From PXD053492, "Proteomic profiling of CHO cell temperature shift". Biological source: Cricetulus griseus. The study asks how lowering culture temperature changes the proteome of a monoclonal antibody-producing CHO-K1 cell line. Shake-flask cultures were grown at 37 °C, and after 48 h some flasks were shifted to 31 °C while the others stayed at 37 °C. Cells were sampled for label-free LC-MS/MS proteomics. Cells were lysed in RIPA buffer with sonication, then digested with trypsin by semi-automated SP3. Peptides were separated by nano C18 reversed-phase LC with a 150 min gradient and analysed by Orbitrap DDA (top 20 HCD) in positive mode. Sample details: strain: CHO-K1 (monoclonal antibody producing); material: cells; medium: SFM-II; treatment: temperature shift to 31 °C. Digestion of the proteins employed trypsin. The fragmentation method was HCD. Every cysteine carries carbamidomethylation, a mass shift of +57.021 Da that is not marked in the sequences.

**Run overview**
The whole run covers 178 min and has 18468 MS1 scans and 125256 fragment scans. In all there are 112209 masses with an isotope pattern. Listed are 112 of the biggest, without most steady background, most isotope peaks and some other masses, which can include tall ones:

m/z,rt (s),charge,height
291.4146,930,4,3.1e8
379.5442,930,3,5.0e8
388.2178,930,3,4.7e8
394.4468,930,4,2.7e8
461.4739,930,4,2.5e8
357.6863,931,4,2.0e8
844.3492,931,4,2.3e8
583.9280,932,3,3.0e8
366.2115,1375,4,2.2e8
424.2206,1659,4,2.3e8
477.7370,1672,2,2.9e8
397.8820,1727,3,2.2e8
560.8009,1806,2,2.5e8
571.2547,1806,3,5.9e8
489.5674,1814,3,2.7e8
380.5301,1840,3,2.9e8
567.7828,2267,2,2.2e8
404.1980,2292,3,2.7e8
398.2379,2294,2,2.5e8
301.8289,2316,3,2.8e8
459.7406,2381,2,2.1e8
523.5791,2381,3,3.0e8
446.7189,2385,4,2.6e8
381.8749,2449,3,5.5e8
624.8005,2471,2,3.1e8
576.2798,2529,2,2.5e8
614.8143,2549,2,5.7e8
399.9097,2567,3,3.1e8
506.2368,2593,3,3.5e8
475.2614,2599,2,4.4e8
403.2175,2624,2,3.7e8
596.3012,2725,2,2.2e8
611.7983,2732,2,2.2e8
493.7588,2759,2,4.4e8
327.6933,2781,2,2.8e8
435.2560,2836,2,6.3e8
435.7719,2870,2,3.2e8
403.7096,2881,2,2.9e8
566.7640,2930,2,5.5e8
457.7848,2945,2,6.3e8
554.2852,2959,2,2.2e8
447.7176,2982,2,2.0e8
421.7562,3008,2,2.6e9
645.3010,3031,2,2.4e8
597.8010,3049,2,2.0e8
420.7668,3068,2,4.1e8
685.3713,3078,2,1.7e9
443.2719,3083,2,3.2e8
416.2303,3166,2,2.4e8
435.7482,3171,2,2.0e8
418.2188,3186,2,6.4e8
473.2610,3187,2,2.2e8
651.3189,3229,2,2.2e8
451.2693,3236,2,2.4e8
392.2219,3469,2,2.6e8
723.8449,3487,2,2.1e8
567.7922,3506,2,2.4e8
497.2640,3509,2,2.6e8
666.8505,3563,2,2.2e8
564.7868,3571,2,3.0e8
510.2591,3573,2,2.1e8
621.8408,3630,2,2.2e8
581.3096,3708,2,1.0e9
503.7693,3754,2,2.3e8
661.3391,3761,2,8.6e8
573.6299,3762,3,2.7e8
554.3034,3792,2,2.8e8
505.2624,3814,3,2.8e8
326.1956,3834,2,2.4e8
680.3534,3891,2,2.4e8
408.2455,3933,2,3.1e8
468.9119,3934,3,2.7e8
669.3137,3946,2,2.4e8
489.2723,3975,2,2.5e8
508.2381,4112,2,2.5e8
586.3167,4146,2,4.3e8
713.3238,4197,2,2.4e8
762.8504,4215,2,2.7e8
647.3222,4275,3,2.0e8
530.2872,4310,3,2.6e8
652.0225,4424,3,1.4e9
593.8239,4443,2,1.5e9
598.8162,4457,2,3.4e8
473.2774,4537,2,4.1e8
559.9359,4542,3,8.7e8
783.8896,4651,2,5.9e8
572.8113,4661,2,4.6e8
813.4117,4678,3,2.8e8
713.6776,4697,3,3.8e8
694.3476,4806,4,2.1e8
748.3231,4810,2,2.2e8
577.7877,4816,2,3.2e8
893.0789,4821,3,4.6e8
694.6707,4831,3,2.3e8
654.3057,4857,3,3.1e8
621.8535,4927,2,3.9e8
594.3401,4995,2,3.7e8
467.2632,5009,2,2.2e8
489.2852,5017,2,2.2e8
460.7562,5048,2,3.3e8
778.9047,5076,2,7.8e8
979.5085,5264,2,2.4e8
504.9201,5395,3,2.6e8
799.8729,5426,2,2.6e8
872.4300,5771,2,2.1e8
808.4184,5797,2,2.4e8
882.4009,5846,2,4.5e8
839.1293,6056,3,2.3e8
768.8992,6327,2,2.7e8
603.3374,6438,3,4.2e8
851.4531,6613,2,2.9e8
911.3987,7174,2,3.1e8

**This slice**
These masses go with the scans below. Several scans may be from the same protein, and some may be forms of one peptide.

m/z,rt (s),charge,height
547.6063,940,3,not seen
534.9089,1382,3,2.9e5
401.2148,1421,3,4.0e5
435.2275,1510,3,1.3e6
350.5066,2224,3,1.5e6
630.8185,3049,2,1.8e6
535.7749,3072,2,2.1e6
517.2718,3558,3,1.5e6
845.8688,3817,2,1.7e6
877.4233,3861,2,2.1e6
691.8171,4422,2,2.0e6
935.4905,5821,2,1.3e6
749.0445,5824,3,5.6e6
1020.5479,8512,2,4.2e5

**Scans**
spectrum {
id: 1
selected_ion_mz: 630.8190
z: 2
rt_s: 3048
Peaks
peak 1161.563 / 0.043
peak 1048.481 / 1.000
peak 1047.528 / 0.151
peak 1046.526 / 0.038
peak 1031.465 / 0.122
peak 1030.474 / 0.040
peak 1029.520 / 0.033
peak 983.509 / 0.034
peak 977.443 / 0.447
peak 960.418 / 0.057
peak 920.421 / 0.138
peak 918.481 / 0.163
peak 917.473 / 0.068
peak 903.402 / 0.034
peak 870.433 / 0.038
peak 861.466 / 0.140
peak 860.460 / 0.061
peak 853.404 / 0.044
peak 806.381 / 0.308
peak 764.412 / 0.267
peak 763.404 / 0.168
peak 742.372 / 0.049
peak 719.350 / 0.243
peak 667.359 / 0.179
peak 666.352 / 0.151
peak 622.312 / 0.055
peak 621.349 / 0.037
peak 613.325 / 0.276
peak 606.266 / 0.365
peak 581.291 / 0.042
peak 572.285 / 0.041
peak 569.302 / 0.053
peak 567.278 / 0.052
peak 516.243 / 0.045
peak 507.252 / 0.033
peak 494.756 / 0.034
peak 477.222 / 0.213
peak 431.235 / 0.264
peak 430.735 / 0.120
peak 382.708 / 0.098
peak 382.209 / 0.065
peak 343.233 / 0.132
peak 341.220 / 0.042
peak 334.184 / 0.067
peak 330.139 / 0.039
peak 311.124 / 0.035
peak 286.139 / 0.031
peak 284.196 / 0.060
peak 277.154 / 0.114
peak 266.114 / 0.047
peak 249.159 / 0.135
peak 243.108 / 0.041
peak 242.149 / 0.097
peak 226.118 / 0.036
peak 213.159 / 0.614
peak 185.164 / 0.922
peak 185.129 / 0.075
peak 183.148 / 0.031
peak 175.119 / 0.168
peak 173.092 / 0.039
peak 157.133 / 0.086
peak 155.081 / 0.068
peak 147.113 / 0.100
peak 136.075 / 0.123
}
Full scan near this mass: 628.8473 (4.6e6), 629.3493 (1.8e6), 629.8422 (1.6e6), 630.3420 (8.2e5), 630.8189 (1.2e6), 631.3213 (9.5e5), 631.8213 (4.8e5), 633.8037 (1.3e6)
Best match: VLAGNSIEGNMR 0.99
Protein: Zinc finger CCCH type, antiviral 1 (Zc3hav1, G3HH79)
What each peak is: internal LA-CO at 157.133, y_1 at 175.119, internal LA at 185.129, a_2 at 185.164, b_2 at 213.159, internal LAG at 242.149, internal AGN at 243.108, b_3 at 284.196, internal AGNS at 330.139, b_4 at 341.220, y_4 at 477.222, y_11-H2O(2+) at 572.285, y_11(2+) at 581.291, y_5 at 606.266, parent-NH3(2+) at 622.312, y_6 at 719.350, y_7 at 806.381, y_8-NH3 at 903.402, y_8 at 920.421, y_9-NH3 at 960.418, y_9 at 977.443, y_10-H2O at 1030.474, y_10-NH3 at 1031.465, y_10 at 1048.481, y_11 at 1161.563

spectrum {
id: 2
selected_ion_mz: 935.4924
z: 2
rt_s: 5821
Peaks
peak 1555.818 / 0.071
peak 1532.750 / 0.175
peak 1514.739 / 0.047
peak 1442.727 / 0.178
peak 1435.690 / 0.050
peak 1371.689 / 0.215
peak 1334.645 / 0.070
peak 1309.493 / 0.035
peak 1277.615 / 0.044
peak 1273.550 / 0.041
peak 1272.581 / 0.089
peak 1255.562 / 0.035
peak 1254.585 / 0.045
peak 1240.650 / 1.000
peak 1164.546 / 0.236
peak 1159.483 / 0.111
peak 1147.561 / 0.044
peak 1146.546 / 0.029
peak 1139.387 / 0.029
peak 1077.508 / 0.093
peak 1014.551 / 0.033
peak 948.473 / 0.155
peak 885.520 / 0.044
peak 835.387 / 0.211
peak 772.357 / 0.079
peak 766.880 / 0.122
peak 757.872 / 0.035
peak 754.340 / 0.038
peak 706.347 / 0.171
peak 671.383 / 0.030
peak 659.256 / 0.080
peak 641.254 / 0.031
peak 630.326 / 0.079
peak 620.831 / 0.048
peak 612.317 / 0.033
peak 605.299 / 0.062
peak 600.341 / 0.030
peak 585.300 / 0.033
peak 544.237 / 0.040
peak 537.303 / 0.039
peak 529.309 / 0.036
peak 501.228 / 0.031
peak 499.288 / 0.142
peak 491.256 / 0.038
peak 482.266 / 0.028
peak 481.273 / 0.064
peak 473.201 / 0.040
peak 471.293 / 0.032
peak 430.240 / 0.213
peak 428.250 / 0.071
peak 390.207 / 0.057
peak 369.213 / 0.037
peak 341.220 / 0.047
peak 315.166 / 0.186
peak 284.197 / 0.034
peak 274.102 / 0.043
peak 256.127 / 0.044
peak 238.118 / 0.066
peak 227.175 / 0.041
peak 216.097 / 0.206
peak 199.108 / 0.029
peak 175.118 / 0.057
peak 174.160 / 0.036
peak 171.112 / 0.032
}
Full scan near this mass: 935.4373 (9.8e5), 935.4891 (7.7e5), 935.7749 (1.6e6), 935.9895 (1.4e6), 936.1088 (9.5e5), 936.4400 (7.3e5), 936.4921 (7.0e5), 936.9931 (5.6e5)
Best match: SQVLAMPEEITAAVPASR 0.99
Protein: Zinc finger CCCH type, antiviral 1 (Zc3hav1, G3HH79)
What each peak is: internal AV at 171.112, y_1 at 175.118, b_2 at 216.097, internal PAS-H2O at 238.118, internal PAS at 256.127, internal VLA at 284.197, b_3 at 315.166, internal QVL at 341.220, b_4 at 428.250, y_4 at 430.240, a_5 at 471.293, b_5-H2O at 481.273, b_5-NH3 at 482.266, b_5 at 499.288, y_5 at 529.309, y_6 at 600.341, b_6-H2O at 612.317, y_12(2+) at 620.831, b_6 at 630.326, y_7 at 671.383, y_9 at 885.520, y_10 at 1014.551, y_12 at 1240.650, y_13 at 1371.689, y_14 at 1442.727, y_15 at 1555.818
Further peaks fit a co-eluting peptide: TGDAQADIGSQDLPTGLSELETNTSQR [z=3] - b_3 at 274.102, y_3 at 390.207, b_5 at 473.201, y_4 at 491.256, b_6 at 544.237, y_5 at 605.299, y_6 at 706.347, y_7 at 835.387, y_8 at 948.473, y_9 at 1077.508, b_12 at 1159.483, y_10 at 1164.546, y_12 at 1334.645, y_13 at 1435.690, y_14 at 1532.750

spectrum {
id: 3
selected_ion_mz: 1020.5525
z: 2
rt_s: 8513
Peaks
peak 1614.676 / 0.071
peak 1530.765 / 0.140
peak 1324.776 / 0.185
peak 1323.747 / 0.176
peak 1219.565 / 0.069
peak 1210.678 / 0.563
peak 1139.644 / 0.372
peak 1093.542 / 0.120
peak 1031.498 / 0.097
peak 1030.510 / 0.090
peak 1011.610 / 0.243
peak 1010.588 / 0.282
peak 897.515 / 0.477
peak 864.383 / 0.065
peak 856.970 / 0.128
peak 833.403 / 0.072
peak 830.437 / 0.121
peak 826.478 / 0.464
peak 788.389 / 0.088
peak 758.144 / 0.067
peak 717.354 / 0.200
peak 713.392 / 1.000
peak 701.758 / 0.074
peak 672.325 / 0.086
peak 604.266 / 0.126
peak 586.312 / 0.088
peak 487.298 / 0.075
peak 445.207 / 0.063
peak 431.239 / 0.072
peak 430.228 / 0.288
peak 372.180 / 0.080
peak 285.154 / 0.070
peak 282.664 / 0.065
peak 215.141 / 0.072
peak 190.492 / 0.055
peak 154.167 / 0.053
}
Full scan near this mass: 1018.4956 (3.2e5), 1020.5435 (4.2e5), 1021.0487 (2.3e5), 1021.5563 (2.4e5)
Best match: MTLEELLAEIALPEAQLR 0.99
Protein: Zinc finger CCCH type, antiviral 1 (Zc3hav1, G3HH79)
What each peak is: internal TL at 215.141, y_4 at 487.298, b_5 at 604.266, y_6 at 713.392, b_6 at 717.354, y_7 at 826.478, b_7 at 830.437, y_8 at 897.515, y_9 at 1010.588, b_9 at 1030.510, y_10 at 1139.644, y_11 at 1210.678, y_12 at 1323.747

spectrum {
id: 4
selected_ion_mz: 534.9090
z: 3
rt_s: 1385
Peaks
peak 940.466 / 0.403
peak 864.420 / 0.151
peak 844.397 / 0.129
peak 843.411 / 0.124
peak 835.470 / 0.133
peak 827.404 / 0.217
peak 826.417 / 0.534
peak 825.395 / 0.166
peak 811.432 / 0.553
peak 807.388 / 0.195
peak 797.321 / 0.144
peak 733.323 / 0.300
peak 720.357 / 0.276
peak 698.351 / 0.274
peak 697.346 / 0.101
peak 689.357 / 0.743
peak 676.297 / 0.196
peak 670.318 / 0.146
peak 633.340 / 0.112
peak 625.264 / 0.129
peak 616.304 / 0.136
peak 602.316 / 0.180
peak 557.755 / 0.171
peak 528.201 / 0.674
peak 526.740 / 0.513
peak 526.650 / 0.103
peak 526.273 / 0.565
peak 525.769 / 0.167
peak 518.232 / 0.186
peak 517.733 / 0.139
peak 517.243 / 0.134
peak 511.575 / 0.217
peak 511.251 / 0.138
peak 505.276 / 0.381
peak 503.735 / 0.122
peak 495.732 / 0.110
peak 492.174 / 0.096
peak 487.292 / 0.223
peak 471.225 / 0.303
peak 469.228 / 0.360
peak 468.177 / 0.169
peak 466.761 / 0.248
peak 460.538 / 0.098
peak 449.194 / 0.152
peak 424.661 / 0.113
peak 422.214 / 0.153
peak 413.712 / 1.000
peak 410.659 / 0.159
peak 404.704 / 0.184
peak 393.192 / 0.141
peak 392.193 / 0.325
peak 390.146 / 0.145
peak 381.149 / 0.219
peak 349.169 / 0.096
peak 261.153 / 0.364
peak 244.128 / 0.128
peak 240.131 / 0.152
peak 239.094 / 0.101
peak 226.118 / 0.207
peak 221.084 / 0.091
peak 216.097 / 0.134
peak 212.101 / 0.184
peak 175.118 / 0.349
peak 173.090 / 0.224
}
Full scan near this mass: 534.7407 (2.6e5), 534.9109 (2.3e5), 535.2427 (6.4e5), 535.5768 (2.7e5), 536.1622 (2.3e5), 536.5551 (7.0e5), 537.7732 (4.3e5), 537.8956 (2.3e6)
Best match: STHSDPNGSSQIMNK 0.99
Protein: Zinc finger CCCH type, antiviral 1 (Zc3hav1, G3HH79)
What each peak is: y_2-NH3 at 244.128, y_2 at 261.153, b_8-NH3(2+) at 390.146, y_3 at 392.193, y_4 at 505.276, b_5 at 528.201, y_5-NH3 at 616.304, b_6 at 625.264, y_5 at 633.340, y_6 at 720.357, y_7 at 807.388, y_8 at 864.420

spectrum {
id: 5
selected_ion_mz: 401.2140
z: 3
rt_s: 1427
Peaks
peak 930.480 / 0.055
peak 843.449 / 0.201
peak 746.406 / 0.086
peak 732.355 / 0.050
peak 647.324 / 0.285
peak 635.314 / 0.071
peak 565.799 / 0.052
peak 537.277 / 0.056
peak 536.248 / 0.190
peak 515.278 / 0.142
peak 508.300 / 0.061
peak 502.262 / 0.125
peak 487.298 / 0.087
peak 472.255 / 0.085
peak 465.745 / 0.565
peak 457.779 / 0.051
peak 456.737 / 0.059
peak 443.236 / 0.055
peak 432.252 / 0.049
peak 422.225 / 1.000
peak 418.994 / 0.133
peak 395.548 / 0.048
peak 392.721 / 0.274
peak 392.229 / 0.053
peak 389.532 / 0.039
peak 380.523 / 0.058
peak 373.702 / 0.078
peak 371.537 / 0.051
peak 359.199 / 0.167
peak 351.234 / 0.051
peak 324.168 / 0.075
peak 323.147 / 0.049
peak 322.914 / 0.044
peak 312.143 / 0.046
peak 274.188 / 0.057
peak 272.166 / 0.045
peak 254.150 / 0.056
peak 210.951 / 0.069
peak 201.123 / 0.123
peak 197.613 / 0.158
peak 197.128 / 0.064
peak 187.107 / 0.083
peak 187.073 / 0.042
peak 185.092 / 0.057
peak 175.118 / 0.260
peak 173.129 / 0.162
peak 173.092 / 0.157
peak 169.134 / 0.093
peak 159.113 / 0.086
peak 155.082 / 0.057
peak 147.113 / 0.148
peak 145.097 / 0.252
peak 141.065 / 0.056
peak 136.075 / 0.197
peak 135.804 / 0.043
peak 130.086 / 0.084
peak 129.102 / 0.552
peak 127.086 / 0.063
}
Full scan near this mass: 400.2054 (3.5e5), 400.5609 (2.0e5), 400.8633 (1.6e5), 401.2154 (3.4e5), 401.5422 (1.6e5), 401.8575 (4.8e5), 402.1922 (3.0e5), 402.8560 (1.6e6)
Best match: ATVSPVCKPSR 0.99
Protein: Zinc finger CCCH type, antiviral 1 (Zc3hav1, G3HH79)
What each peak is: a_2 at 145.097, b_2-H2O at 155.082, internal VS-CO at 159.113, internal PV-CO at 169.134, b_2 at 173.092, internal TV-CO at 173.129, y_1 at 175.118, internal SP at 185.092, internal VS at 187.107, internal PV at 197.128, internal TV at 201.123, b_3-H2O at 254.150, b_3 at 272.166, y_5(2+) at 324.168, b_4 at 359.199, y_6(2+) at 373.702, parent-NH3(3+) at 395.548, b_8(2+) at 422.225, y_8-H2O(2+) at 456.737, y_8(2+) at 465.745, y_4 at 487.298, y_9(2+) at 515.278, y_10(2+) at 565.799, y_5 at 647.324, y_6 at 746.406, b_8 at 843.449, y_8 at 930.480

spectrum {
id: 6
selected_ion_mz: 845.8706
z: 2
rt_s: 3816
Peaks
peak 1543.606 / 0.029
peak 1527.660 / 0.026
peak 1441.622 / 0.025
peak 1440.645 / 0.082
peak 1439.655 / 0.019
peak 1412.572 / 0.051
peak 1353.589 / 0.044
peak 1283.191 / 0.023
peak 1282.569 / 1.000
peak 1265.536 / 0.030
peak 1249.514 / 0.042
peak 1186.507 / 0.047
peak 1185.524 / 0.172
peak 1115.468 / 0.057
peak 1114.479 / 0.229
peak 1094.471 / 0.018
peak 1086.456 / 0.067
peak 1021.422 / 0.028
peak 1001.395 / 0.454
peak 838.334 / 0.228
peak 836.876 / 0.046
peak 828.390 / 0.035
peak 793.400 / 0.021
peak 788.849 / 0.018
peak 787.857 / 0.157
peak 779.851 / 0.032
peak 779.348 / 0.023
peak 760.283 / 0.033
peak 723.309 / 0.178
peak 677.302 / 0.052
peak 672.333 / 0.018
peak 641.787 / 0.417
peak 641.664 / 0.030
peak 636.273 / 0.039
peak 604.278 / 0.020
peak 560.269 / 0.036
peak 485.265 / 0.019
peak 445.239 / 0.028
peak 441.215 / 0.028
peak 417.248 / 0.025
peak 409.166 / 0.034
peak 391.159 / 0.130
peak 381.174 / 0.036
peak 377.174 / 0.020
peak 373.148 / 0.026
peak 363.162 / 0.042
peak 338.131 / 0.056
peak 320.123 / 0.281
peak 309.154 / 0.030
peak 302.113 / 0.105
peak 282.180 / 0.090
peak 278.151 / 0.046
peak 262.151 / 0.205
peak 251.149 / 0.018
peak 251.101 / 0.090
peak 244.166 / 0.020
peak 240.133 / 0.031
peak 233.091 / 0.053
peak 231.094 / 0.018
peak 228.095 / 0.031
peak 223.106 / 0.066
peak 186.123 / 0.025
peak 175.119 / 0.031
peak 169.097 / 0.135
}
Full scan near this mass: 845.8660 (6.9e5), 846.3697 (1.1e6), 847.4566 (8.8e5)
Best match: YSSAPALYDSCVDSR 0.99
Protein: Zinc finger CCCH type, antiviral 1 (Zc3hav1, G3HH79)
What each peak is: internal AP at 169.097, y_1 at 175.119, a_2 at 223.106, b_2-H2O at 233.091, internal APA at 240.133, b_2 at 251.101, y_2 at 262.151, internal PAL at 282.180, b_3-H2O at 320.123, b_3 at 338.131, y_3 at 377.174, a_4 at 381.174, b_4-H2O at 391.159, b_4 at 409.166, internal PALYD at 560.269, y_5 at 636.273, y_11(2+) at 641.787, b_7-H2O at 672.333, y_12(2+) at 677.302, y_6 at 723.309, parent-H2O(2+) at 836.876, y_7 at 838.334, y_8 at 1001.395, y_9 at 1114.479, y_10 at 1185.524, y_11-NH3 at 1265.536, y_11 at 1282.569, y_12 at 1353.589, y_13 at 1440.645, y_14 at 1527.660

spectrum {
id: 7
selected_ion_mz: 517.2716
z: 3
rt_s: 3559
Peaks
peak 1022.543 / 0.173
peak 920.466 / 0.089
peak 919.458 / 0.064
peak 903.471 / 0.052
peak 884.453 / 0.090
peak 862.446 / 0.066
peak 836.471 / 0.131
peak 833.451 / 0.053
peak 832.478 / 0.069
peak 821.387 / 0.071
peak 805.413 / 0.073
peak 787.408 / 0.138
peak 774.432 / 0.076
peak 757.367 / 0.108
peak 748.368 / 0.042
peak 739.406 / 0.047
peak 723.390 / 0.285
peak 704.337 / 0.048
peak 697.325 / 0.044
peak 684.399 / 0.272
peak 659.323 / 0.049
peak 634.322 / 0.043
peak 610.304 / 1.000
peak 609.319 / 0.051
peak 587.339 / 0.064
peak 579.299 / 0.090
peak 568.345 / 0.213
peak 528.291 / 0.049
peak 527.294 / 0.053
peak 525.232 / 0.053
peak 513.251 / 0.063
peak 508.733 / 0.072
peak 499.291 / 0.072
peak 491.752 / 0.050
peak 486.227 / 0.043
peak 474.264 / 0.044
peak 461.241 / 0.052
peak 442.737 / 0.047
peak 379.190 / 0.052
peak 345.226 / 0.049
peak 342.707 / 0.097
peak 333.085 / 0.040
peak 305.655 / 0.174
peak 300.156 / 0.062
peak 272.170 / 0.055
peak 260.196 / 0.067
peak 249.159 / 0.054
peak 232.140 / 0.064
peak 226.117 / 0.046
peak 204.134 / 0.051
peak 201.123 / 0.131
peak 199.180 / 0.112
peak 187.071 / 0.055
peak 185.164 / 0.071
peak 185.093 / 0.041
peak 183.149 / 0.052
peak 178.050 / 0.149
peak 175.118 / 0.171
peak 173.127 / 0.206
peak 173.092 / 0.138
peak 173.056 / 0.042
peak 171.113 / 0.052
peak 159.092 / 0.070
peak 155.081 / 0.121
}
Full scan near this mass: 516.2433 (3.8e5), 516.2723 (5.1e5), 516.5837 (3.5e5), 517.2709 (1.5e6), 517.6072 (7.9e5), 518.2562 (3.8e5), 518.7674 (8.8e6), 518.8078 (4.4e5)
Best match: ATANGLGEILPSNHR 0.99
Protein: Zinc finger CCCH type, antiviral 1 (Zc3hav1, G3HH79)
What each peak is: b_2-H2O at 155.081, b_2 at 173.092, y_1 at 175.118, b_3-H2O at 226.117, internal LGE at 300.156, y_5(2+) at 305.655, y_4 at 513.251, y_5 at 610.304, y_6 at 723.390, y_7 at 836.471, y_9 at 1022.543

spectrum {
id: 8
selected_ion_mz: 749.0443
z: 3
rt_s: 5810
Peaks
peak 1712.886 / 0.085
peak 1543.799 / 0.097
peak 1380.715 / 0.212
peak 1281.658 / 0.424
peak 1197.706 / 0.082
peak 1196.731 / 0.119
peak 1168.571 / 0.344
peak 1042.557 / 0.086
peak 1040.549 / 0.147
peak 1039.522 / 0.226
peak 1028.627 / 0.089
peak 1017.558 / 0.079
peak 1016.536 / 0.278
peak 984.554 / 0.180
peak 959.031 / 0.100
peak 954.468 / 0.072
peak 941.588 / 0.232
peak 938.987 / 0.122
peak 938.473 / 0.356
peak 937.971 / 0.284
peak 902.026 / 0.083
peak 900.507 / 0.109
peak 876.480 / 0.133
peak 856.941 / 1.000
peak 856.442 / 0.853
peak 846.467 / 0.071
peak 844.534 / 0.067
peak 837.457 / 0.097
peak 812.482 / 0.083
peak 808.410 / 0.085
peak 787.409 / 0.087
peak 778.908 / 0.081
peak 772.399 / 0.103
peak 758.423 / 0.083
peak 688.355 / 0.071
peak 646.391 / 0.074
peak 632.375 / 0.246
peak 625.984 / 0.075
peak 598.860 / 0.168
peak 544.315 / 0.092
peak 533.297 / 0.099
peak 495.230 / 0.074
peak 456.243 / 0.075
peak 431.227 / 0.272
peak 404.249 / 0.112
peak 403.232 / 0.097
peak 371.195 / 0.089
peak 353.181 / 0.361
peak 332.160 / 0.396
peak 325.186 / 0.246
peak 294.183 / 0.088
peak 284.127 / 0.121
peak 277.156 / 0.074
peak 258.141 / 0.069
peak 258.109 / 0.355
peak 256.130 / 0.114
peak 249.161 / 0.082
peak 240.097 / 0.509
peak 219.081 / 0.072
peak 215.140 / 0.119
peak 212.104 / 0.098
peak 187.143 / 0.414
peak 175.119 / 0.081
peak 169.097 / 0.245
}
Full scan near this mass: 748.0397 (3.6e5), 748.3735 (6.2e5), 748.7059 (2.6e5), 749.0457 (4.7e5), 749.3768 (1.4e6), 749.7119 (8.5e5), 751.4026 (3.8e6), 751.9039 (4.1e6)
Best match: EQIYPAYVIEYTELEKEK 0.99
Protein: Zinc finger CCCH type, antiviral 1 (Zc3hav1, G3HH79)
What each peak is: b_2-H2O at 240.097, b_2 at 258.109, y_2-H2O at 258.141, internal YPA at 332.160, b_3-H2O at 353.181, b_3 at 371.195, y_3 at 404.249, internal PAYV at 431.227, y_4 at 533.297, internal PAYVI at 544.315, y_12(2+) at 772.399, y_14(2+) at 856.442, y_14(2+) M+1 at 856.941, y_7 at 876.480, y_15(2+) at 937.971, y_15(2+) M+1 at 938.473, y_8 at 1039.522, y_9 at 1168.571, y_10 at 1281.658, y_11 at 1380.715, y_12 at 1543.799

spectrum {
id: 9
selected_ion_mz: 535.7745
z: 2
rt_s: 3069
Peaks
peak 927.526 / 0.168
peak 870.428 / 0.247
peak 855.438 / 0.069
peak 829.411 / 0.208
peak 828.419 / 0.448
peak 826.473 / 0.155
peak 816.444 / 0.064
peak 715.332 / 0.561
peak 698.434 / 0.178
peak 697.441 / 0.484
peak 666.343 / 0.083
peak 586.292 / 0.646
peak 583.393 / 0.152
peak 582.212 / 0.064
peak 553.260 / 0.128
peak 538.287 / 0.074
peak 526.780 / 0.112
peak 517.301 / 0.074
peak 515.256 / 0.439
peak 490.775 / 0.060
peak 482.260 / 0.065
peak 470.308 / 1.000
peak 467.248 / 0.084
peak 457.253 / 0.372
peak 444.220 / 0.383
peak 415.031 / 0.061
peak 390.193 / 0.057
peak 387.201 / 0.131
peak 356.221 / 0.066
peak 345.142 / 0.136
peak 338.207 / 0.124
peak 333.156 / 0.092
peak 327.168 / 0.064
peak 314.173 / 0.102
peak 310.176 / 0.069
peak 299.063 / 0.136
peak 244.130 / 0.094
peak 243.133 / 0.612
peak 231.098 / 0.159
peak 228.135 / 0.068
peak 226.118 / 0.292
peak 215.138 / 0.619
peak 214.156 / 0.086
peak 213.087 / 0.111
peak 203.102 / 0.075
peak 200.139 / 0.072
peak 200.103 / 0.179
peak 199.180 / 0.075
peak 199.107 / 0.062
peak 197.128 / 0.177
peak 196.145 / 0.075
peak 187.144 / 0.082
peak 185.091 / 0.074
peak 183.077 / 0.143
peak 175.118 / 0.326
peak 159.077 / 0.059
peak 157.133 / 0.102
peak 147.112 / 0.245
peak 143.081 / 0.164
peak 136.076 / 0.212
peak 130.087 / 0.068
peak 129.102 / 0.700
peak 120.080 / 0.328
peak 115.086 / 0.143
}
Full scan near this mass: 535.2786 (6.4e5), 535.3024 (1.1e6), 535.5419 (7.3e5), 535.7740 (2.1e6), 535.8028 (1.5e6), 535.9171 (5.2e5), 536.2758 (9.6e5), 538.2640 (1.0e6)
Best match: ELLEAAGPDR 0.99
Protein: Zinc finger CCCH type, antiviral 1 (Zc3hav1, G3HH79)
What each peak is: y_1 at 175.118, internal AAG at 200.103, a_2 at 215.138, internal AGP at 226.118, b_2 at 243.133, b_3-H2O at 338.207, b_3 at 356.221, y_3 at 387.201, y_4 at 444.220, b_4-H2O at 467.248, y_5 at 515.256, b_5-H2O at 538.287, y_6 at 586.292, b_7-H2O at 666.343, y_7 at 715.332, y_8 at 828.419
Further peaks fit a co-eluting peptide: AATENIPVVR [z=2] - b_2 at 143.081, b_3 at 244.130, y_4 at 470.308, y_5 at 583.393, y_7 at 826.473, y_8 at 927.526

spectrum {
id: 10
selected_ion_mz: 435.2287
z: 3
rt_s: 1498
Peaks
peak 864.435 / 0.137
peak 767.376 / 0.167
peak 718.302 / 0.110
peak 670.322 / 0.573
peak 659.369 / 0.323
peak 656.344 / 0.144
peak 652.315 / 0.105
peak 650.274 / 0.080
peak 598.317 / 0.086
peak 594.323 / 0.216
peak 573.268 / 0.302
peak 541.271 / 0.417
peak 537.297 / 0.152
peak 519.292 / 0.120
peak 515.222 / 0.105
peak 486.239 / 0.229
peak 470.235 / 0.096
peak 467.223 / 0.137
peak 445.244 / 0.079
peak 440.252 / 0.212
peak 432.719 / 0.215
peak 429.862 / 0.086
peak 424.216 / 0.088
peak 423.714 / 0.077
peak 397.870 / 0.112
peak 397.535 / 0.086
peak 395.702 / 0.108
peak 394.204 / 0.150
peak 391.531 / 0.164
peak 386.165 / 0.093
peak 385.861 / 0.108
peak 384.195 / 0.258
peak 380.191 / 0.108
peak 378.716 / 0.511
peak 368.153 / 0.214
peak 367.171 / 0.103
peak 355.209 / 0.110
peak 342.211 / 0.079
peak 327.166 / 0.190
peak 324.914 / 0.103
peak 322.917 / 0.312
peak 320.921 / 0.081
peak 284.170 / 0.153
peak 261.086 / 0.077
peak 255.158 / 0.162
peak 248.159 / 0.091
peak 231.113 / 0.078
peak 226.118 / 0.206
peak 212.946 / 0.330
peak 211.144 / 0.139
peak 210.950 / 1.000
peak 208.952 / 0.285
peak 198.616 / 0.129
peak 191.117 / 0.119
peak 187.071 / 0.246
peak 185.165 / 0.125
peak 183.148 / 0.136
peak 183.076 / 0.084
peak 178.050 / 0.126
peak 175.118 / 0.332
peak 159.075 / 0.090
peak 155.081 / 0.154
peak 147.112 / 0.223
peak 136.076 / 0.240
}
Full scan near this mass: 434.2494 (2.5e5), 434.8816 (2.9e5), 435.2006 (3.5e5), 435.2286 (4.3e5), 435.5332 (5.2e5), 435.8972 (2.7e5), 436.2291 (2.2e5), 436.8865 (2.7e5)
Best match: LPQTPPPSSSHR 0.99
Protein: Zinc finger CCCH type, antiviral 1 (Zc3hav1, G3HH79)
What each peak is: y_1 at 175.118, a_2 at 183.148, b_2 at 211.144, internal PQT at 327.166, y_7(2+) at 384.195, y_11(3+) at 397.535, y_11(3+) M+1 at 397.870, y_8-H2O(2+) at 423.714, internal PQTP at 424.216, y_8(2+) at 432.719, b_4 at 440.252, y_4 at 486.239, b_5-H2O at 519.292, b_5 at 537.297, y_5 at 573.268, y_6-H2O at 652.315, y_6 at 670.322, y_7 at 767.376, y_8 at 864.435

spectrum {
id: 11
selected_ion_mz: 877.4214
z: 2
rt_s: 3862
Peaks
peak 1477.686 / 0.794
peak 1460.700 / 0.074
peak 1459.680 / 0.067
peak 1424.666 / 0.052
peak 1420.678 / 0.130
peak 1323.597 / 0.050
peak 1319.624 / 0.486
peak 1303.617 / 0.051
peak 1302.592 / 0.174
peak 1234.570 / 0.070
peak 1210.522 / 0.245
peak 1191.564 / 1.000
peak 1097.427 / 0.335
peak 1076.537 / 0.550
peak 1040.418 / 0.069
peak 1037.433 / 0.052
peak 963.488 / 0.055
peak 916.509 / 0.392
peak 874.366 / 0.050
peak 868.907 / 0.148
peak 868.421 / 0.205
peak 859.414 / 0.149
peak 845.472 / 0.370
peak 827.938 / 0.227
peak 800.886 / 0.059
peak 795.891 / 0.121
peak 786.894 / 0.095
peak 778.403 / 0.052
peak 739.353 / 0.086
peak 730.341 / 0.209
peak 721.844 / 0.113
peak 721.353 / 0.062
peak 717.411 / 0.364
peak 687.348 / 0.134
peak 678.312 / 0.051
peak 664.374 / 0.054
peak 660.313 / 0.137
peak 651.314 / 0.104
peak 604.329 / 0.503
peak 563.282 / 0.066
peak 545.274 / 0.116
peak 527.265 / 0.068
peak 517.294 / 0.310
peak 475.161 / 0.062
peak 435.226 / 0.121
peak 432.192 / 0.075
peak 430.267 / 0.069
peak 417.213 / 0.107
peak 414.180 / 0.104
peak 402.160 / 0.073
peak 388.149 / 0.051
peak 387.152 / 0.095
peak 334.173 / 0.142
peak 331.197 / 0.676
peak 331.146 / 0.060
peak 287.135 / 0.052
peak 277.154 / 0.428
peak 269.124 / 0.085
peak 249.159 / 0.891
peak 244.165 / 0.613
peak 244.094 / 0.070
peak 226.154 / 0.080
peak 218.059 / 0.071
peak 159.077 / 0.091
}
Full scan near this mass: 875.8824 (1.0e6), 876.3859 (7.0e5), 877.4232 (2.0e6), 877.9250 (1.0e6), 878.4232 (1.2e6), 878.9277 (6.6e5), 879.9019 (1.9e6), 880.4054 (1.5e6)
Best match: YLGTQDCAQLSSVSPK 0.99
Protein: Zinc finger CCCH type, antiviral 1 (Zc3hav1, G3HH79)
What each peak is: internal GT at 159.077, y_2-H2O at 226.154, internal QD at 244.094, y_2 at 244.165, a_2 at 249.159, internal GTQ-H2O at 269.124, b_2 at 277.154, internal GTQ at 287.135, y_3 at 331.197, b_3 at 334.173, internal GTQD at 402.160, b_4-H2O at 417.213, y_4 at 430.267, b_4 at 435.226, internal QDCA at 475.161, y_5 at 517.294, b_5-H2O at 545.274, b_5 at 563.282, y_6 at 604.329, y_12-H2O(2+) at 651.314, y_12(2+) at 660.313, b_6 at 678.312, y_7 at 717.411, y_14-H2O(2+) at 730.341, y_14(2+) at 739.353, y_15-H2O(2+) at 786.894, y_15(2+) at 795.891, y_8 at 845.472, parent-H2O(2+) at 868.421, parent-NH3(2+) at 868.907, y_9 at 916.509, b_9 at 1037.433, y_10 at 1076.537, y_11 at 1191.564, y_12-NH3 at 1302.592, y_12 at 1319.624, y_13 at 1420.678, y_14-H2O at 1459.680, y_14 at 1477.686
Further peaks fit a co-eluting peptide: GCITIIGGGDTATCCAK [z=2] - b_2 at 218.059, b_4 at 432.192, y_10 at 1040.418, y_11 at 1097.427, y_12 at 1210.522, y_13 at 1323.597

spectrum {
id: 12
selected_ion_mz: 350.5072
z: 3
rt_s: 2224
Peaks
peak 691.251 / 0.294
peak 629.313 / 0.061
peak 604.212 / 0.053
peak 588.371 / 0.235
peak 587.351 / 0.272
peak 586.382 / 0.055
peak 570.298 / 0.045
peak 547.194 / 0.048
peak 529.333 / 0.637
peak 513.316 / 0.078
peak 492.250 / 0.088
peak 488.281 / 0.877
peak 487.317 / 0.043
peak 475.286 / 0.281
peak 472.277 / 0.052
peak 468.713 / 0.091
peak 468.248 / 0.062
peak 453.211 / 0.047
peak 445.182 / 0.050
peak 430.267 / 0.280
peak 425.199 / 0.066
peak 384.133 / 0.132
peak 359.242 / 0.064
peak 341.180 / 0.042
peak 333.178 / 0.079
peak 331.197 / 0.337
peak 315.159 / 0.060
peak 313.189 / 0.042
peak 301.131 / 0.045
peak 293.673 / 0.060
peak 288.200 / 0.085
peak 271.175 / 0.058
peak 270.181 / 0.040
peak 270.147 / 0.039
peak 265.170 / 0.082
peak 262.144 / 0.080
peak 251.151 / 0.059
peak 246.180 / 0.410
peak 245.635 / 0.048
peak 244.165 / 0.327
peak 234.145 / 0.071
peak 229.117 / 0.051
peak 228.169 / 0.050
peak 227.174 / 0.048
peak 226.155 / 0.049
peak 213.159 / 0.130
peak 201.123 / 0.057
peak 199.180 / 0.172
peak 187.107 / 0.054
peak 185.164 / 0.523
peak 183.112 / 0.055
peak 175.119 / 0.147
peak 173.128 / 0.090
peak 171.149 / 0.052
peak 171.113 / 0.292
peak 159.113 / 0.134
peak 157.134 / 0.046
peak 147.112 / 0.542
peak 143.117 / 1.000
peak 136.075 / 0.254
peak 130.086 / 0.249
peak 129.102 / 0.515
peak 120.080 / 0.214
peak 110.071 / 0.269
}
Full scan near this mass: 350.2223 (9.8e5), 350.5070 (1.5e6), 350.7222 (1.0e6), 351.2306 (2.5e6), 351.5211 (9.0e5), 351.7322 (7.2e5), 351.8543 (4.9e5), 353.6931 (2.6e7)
Best match: LSGYHMDVK 0.99
Protein: Zinc finger CCCH type, antiviral 1 (Zc3hav1, G3HH79)
What each peak is: imm H at 110.071, y_1-H2O at 129.102, y_1-NH3 at 130.086, imm Y at 136.075, y_1 at 147.112, a_2 at 173.128, b_2-H2O at 183.112, b_2 at 201.123, y_2-H2O at 228.169, y_2 at 246.180, y_5(2+) at 315.159, internal HMD at 384.133, y_7(2+) at 425.199, internal SGYH at 445.182, y_8(2+) at 468.713, y_4 at 492.250, internal YHMD at 547.194, y_5 at 629.313
Further peaks fit a co-eluting peptide: GLVVSPK [z=2] - b_2 at 171.113, y_2 at 244.165, b_3 at 270.181, y_3 at 331.197, y_4 at 430.267, y_5 at 529.333

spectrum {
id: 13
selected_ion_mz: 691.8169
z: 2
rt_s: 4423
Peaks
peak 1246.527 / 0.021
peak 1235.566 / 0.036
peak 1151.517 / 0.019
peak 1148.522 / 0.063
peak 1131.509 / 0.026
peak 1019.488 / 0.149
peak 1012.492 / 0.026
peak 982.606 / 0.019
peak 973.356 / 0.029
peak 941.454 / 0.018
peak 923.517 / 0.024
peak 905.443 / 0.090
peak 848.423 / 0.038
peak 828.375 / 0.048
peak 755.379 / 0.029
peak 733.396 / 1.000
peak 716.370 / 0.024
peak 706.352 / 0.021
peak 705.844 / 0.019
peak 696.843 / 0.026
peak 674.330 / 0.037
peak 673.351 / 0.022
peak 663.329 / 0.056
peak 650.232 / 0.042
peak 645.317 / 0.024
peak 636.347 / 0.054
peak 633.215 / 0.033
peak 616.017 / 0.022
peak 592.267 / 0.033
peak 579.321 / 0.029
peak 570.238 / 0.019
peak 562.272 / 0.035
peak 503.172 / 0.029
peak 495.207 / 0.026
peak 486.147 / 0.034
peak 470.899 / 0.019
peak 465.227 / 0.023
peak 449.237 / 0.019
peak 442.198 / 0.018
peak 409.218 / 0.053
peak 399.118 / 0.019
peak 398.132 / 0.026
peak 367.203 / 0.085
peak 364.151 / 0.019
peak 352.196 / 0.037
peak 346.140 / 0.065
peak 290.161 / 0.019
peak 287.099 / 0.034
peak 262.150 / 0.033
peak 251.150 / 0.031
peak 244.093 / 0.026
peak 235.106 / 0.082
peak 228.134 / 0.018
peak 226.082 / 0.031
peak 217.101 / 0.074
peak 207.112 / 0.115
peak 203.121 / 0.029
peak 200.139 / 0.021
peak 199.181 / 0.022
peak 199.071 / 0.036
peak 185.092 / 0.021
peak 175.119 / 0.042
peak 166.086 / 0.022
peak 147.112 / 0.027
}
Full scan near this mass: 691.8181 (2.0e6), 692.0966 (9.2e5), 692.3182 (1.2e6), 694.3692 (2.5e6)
Best match: FSENGDPGGLFSR 0.99
Protein: Zinc finger CCCH type, antiviral 1 (Zc3hav1, G3HH79)
What each peak is: y_1 at 175.119, a_2 at 207.112, internal EN-H2O at 226.082, internal GGL at 228.134, b_2 at 235.106, internal EN at 244.093, y_2 at 262.150, internal NGD at 287.099, b_3-H2O at 346.140, b_3 at 364.151, y_7(2+) at 367.203, y_3 at 409.218, y_5 at 579.321, b_6-NH3 at 633.215, y_6 at 636.347, b_6 at 650.232, y_7-NH3 at 716.370, y_7 at 733.396, y_8 at 848.423, y_9 at 905.443, y_10 at 1019.488, y_11-NH3 at 1131.509, y_11 at 1148.522, y_12 at 1235.566

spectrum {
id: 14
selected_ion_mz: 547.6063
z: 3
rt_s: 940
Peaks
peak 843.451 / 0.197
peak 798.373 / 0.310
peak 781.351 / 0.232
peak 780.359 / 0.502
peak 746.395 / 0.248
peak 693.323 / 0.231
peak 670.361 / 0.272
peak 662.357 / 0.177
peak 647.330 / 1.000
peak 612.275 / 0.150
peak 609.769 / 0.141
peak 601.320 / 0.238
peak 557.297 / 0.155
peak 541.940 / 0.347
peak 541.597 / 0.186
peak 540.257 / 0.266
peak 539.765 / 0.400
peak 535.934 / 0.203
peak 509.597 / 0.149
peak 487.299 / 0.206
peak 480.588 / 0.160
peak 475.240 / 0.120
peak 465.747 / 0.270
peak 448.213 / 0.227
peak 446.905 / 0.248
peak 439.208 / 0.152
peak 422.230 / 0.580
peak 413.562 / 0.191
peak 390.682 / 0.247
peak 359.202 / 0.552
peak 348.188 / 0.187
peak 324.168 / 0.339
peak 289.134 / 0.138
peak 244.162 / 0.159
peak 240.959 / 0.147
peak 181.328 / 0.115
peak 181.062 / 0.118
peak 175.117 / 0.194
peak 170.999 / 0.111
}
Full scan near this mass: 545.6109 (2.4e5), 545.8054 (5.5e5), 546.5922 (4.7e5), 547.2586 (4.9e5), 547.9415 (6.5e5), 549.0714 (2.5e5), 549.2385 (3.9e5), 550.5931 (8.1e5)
Against scan 5, the neutral mass is about 439.18 Da heavier. Recurring here: scan 5's y_1, y_4, y_5, y_5(2+), y_6 and y_8(2+). Shifted by that mass: scan 5's b_2 to 612.275 (b_6 here), b_4 to 798.373 (b_8 here).
Best match: NSTHATVSPVCKPSR 0.99
Protein: Zinc finger CCCH type, antiviral 1 (Zc3hav1, G3HH79)
What each peak is: y_1 at 175.117, internal CK at 289.134, y_5(2+) at 324.168, y_3 at 359.202, b_8-H2O(2+) at 390.682, y_7(2+) at 422.230, b_9-H2O(2+) at 439.208, y_12(3+) at 446.905, b_9(2+) at 448.213, y_8(2+) at 465.747, y_13(3+) at 480.588, y_4 at 487.299, y_14(3+) at 509.597, parent-NH3(3+) at 541.940, y_10-NH3(2+) at 557.297, y_11(2+) at 601.320, b_6 at 612.275, y_5 at 647.330, b_7-H2O at 693.323, y_6 at 746.395, b_8-H2O at 780.359, b_8-NH3 at 781.351, b_8 at 798.373, y_7 at 843.451

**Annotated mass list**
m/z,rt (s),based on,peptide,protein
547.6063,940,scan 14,NSTHATVSPVCKPSR,Zc3hav1
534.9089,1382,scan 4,STHSDPNGSSQIMNK,Zc3hav1
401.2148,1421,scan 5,ATVSPVCKPSR,Zc3hav1
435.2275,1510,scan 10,LPQTPPPSSSHR,Zc3hav1
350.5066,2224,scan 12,LSGYHMDVK,Zc3hav1
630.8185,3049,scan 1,VLAGNSIEGNMR,Zc3hav1
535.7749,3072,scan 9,ELLEAAGPDR,Zc3hav1
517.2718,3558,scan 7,ATANGLGEILPSNHR,Zc3hav1
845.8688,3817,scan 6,YSSAPALYDSCVDSR,Zc3hav1
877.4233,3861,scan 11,YLGTQDCAQLSSVSPK,Zc3hav1
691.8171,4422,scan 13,FSENGDPGGLFSR,Zc3hav1
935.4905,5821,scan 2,SQVLAMPEEITAAVPASR,Zc3hav1
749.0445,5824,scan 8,EQIYPAYVIEYTELEKEK,Zc3hav1
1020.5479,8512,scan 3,MTLEELLAEIALPEAQLR,Zc3hav1

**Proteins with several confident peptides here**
- Scans 1, 2, 3, 4, 5, 6, 7, 8, 9, 10, 11, 12, 13 and 14: 14 peptides of Zinc finger CCCH type, antiviral 1 (Zc3hav1, G3HH79). These scans cover residues 21-48, 295-310, 321-333, 365-373, 408-422, 465-479, 513-542, 552-566, 929-955 and 967-984 of its 989 residues.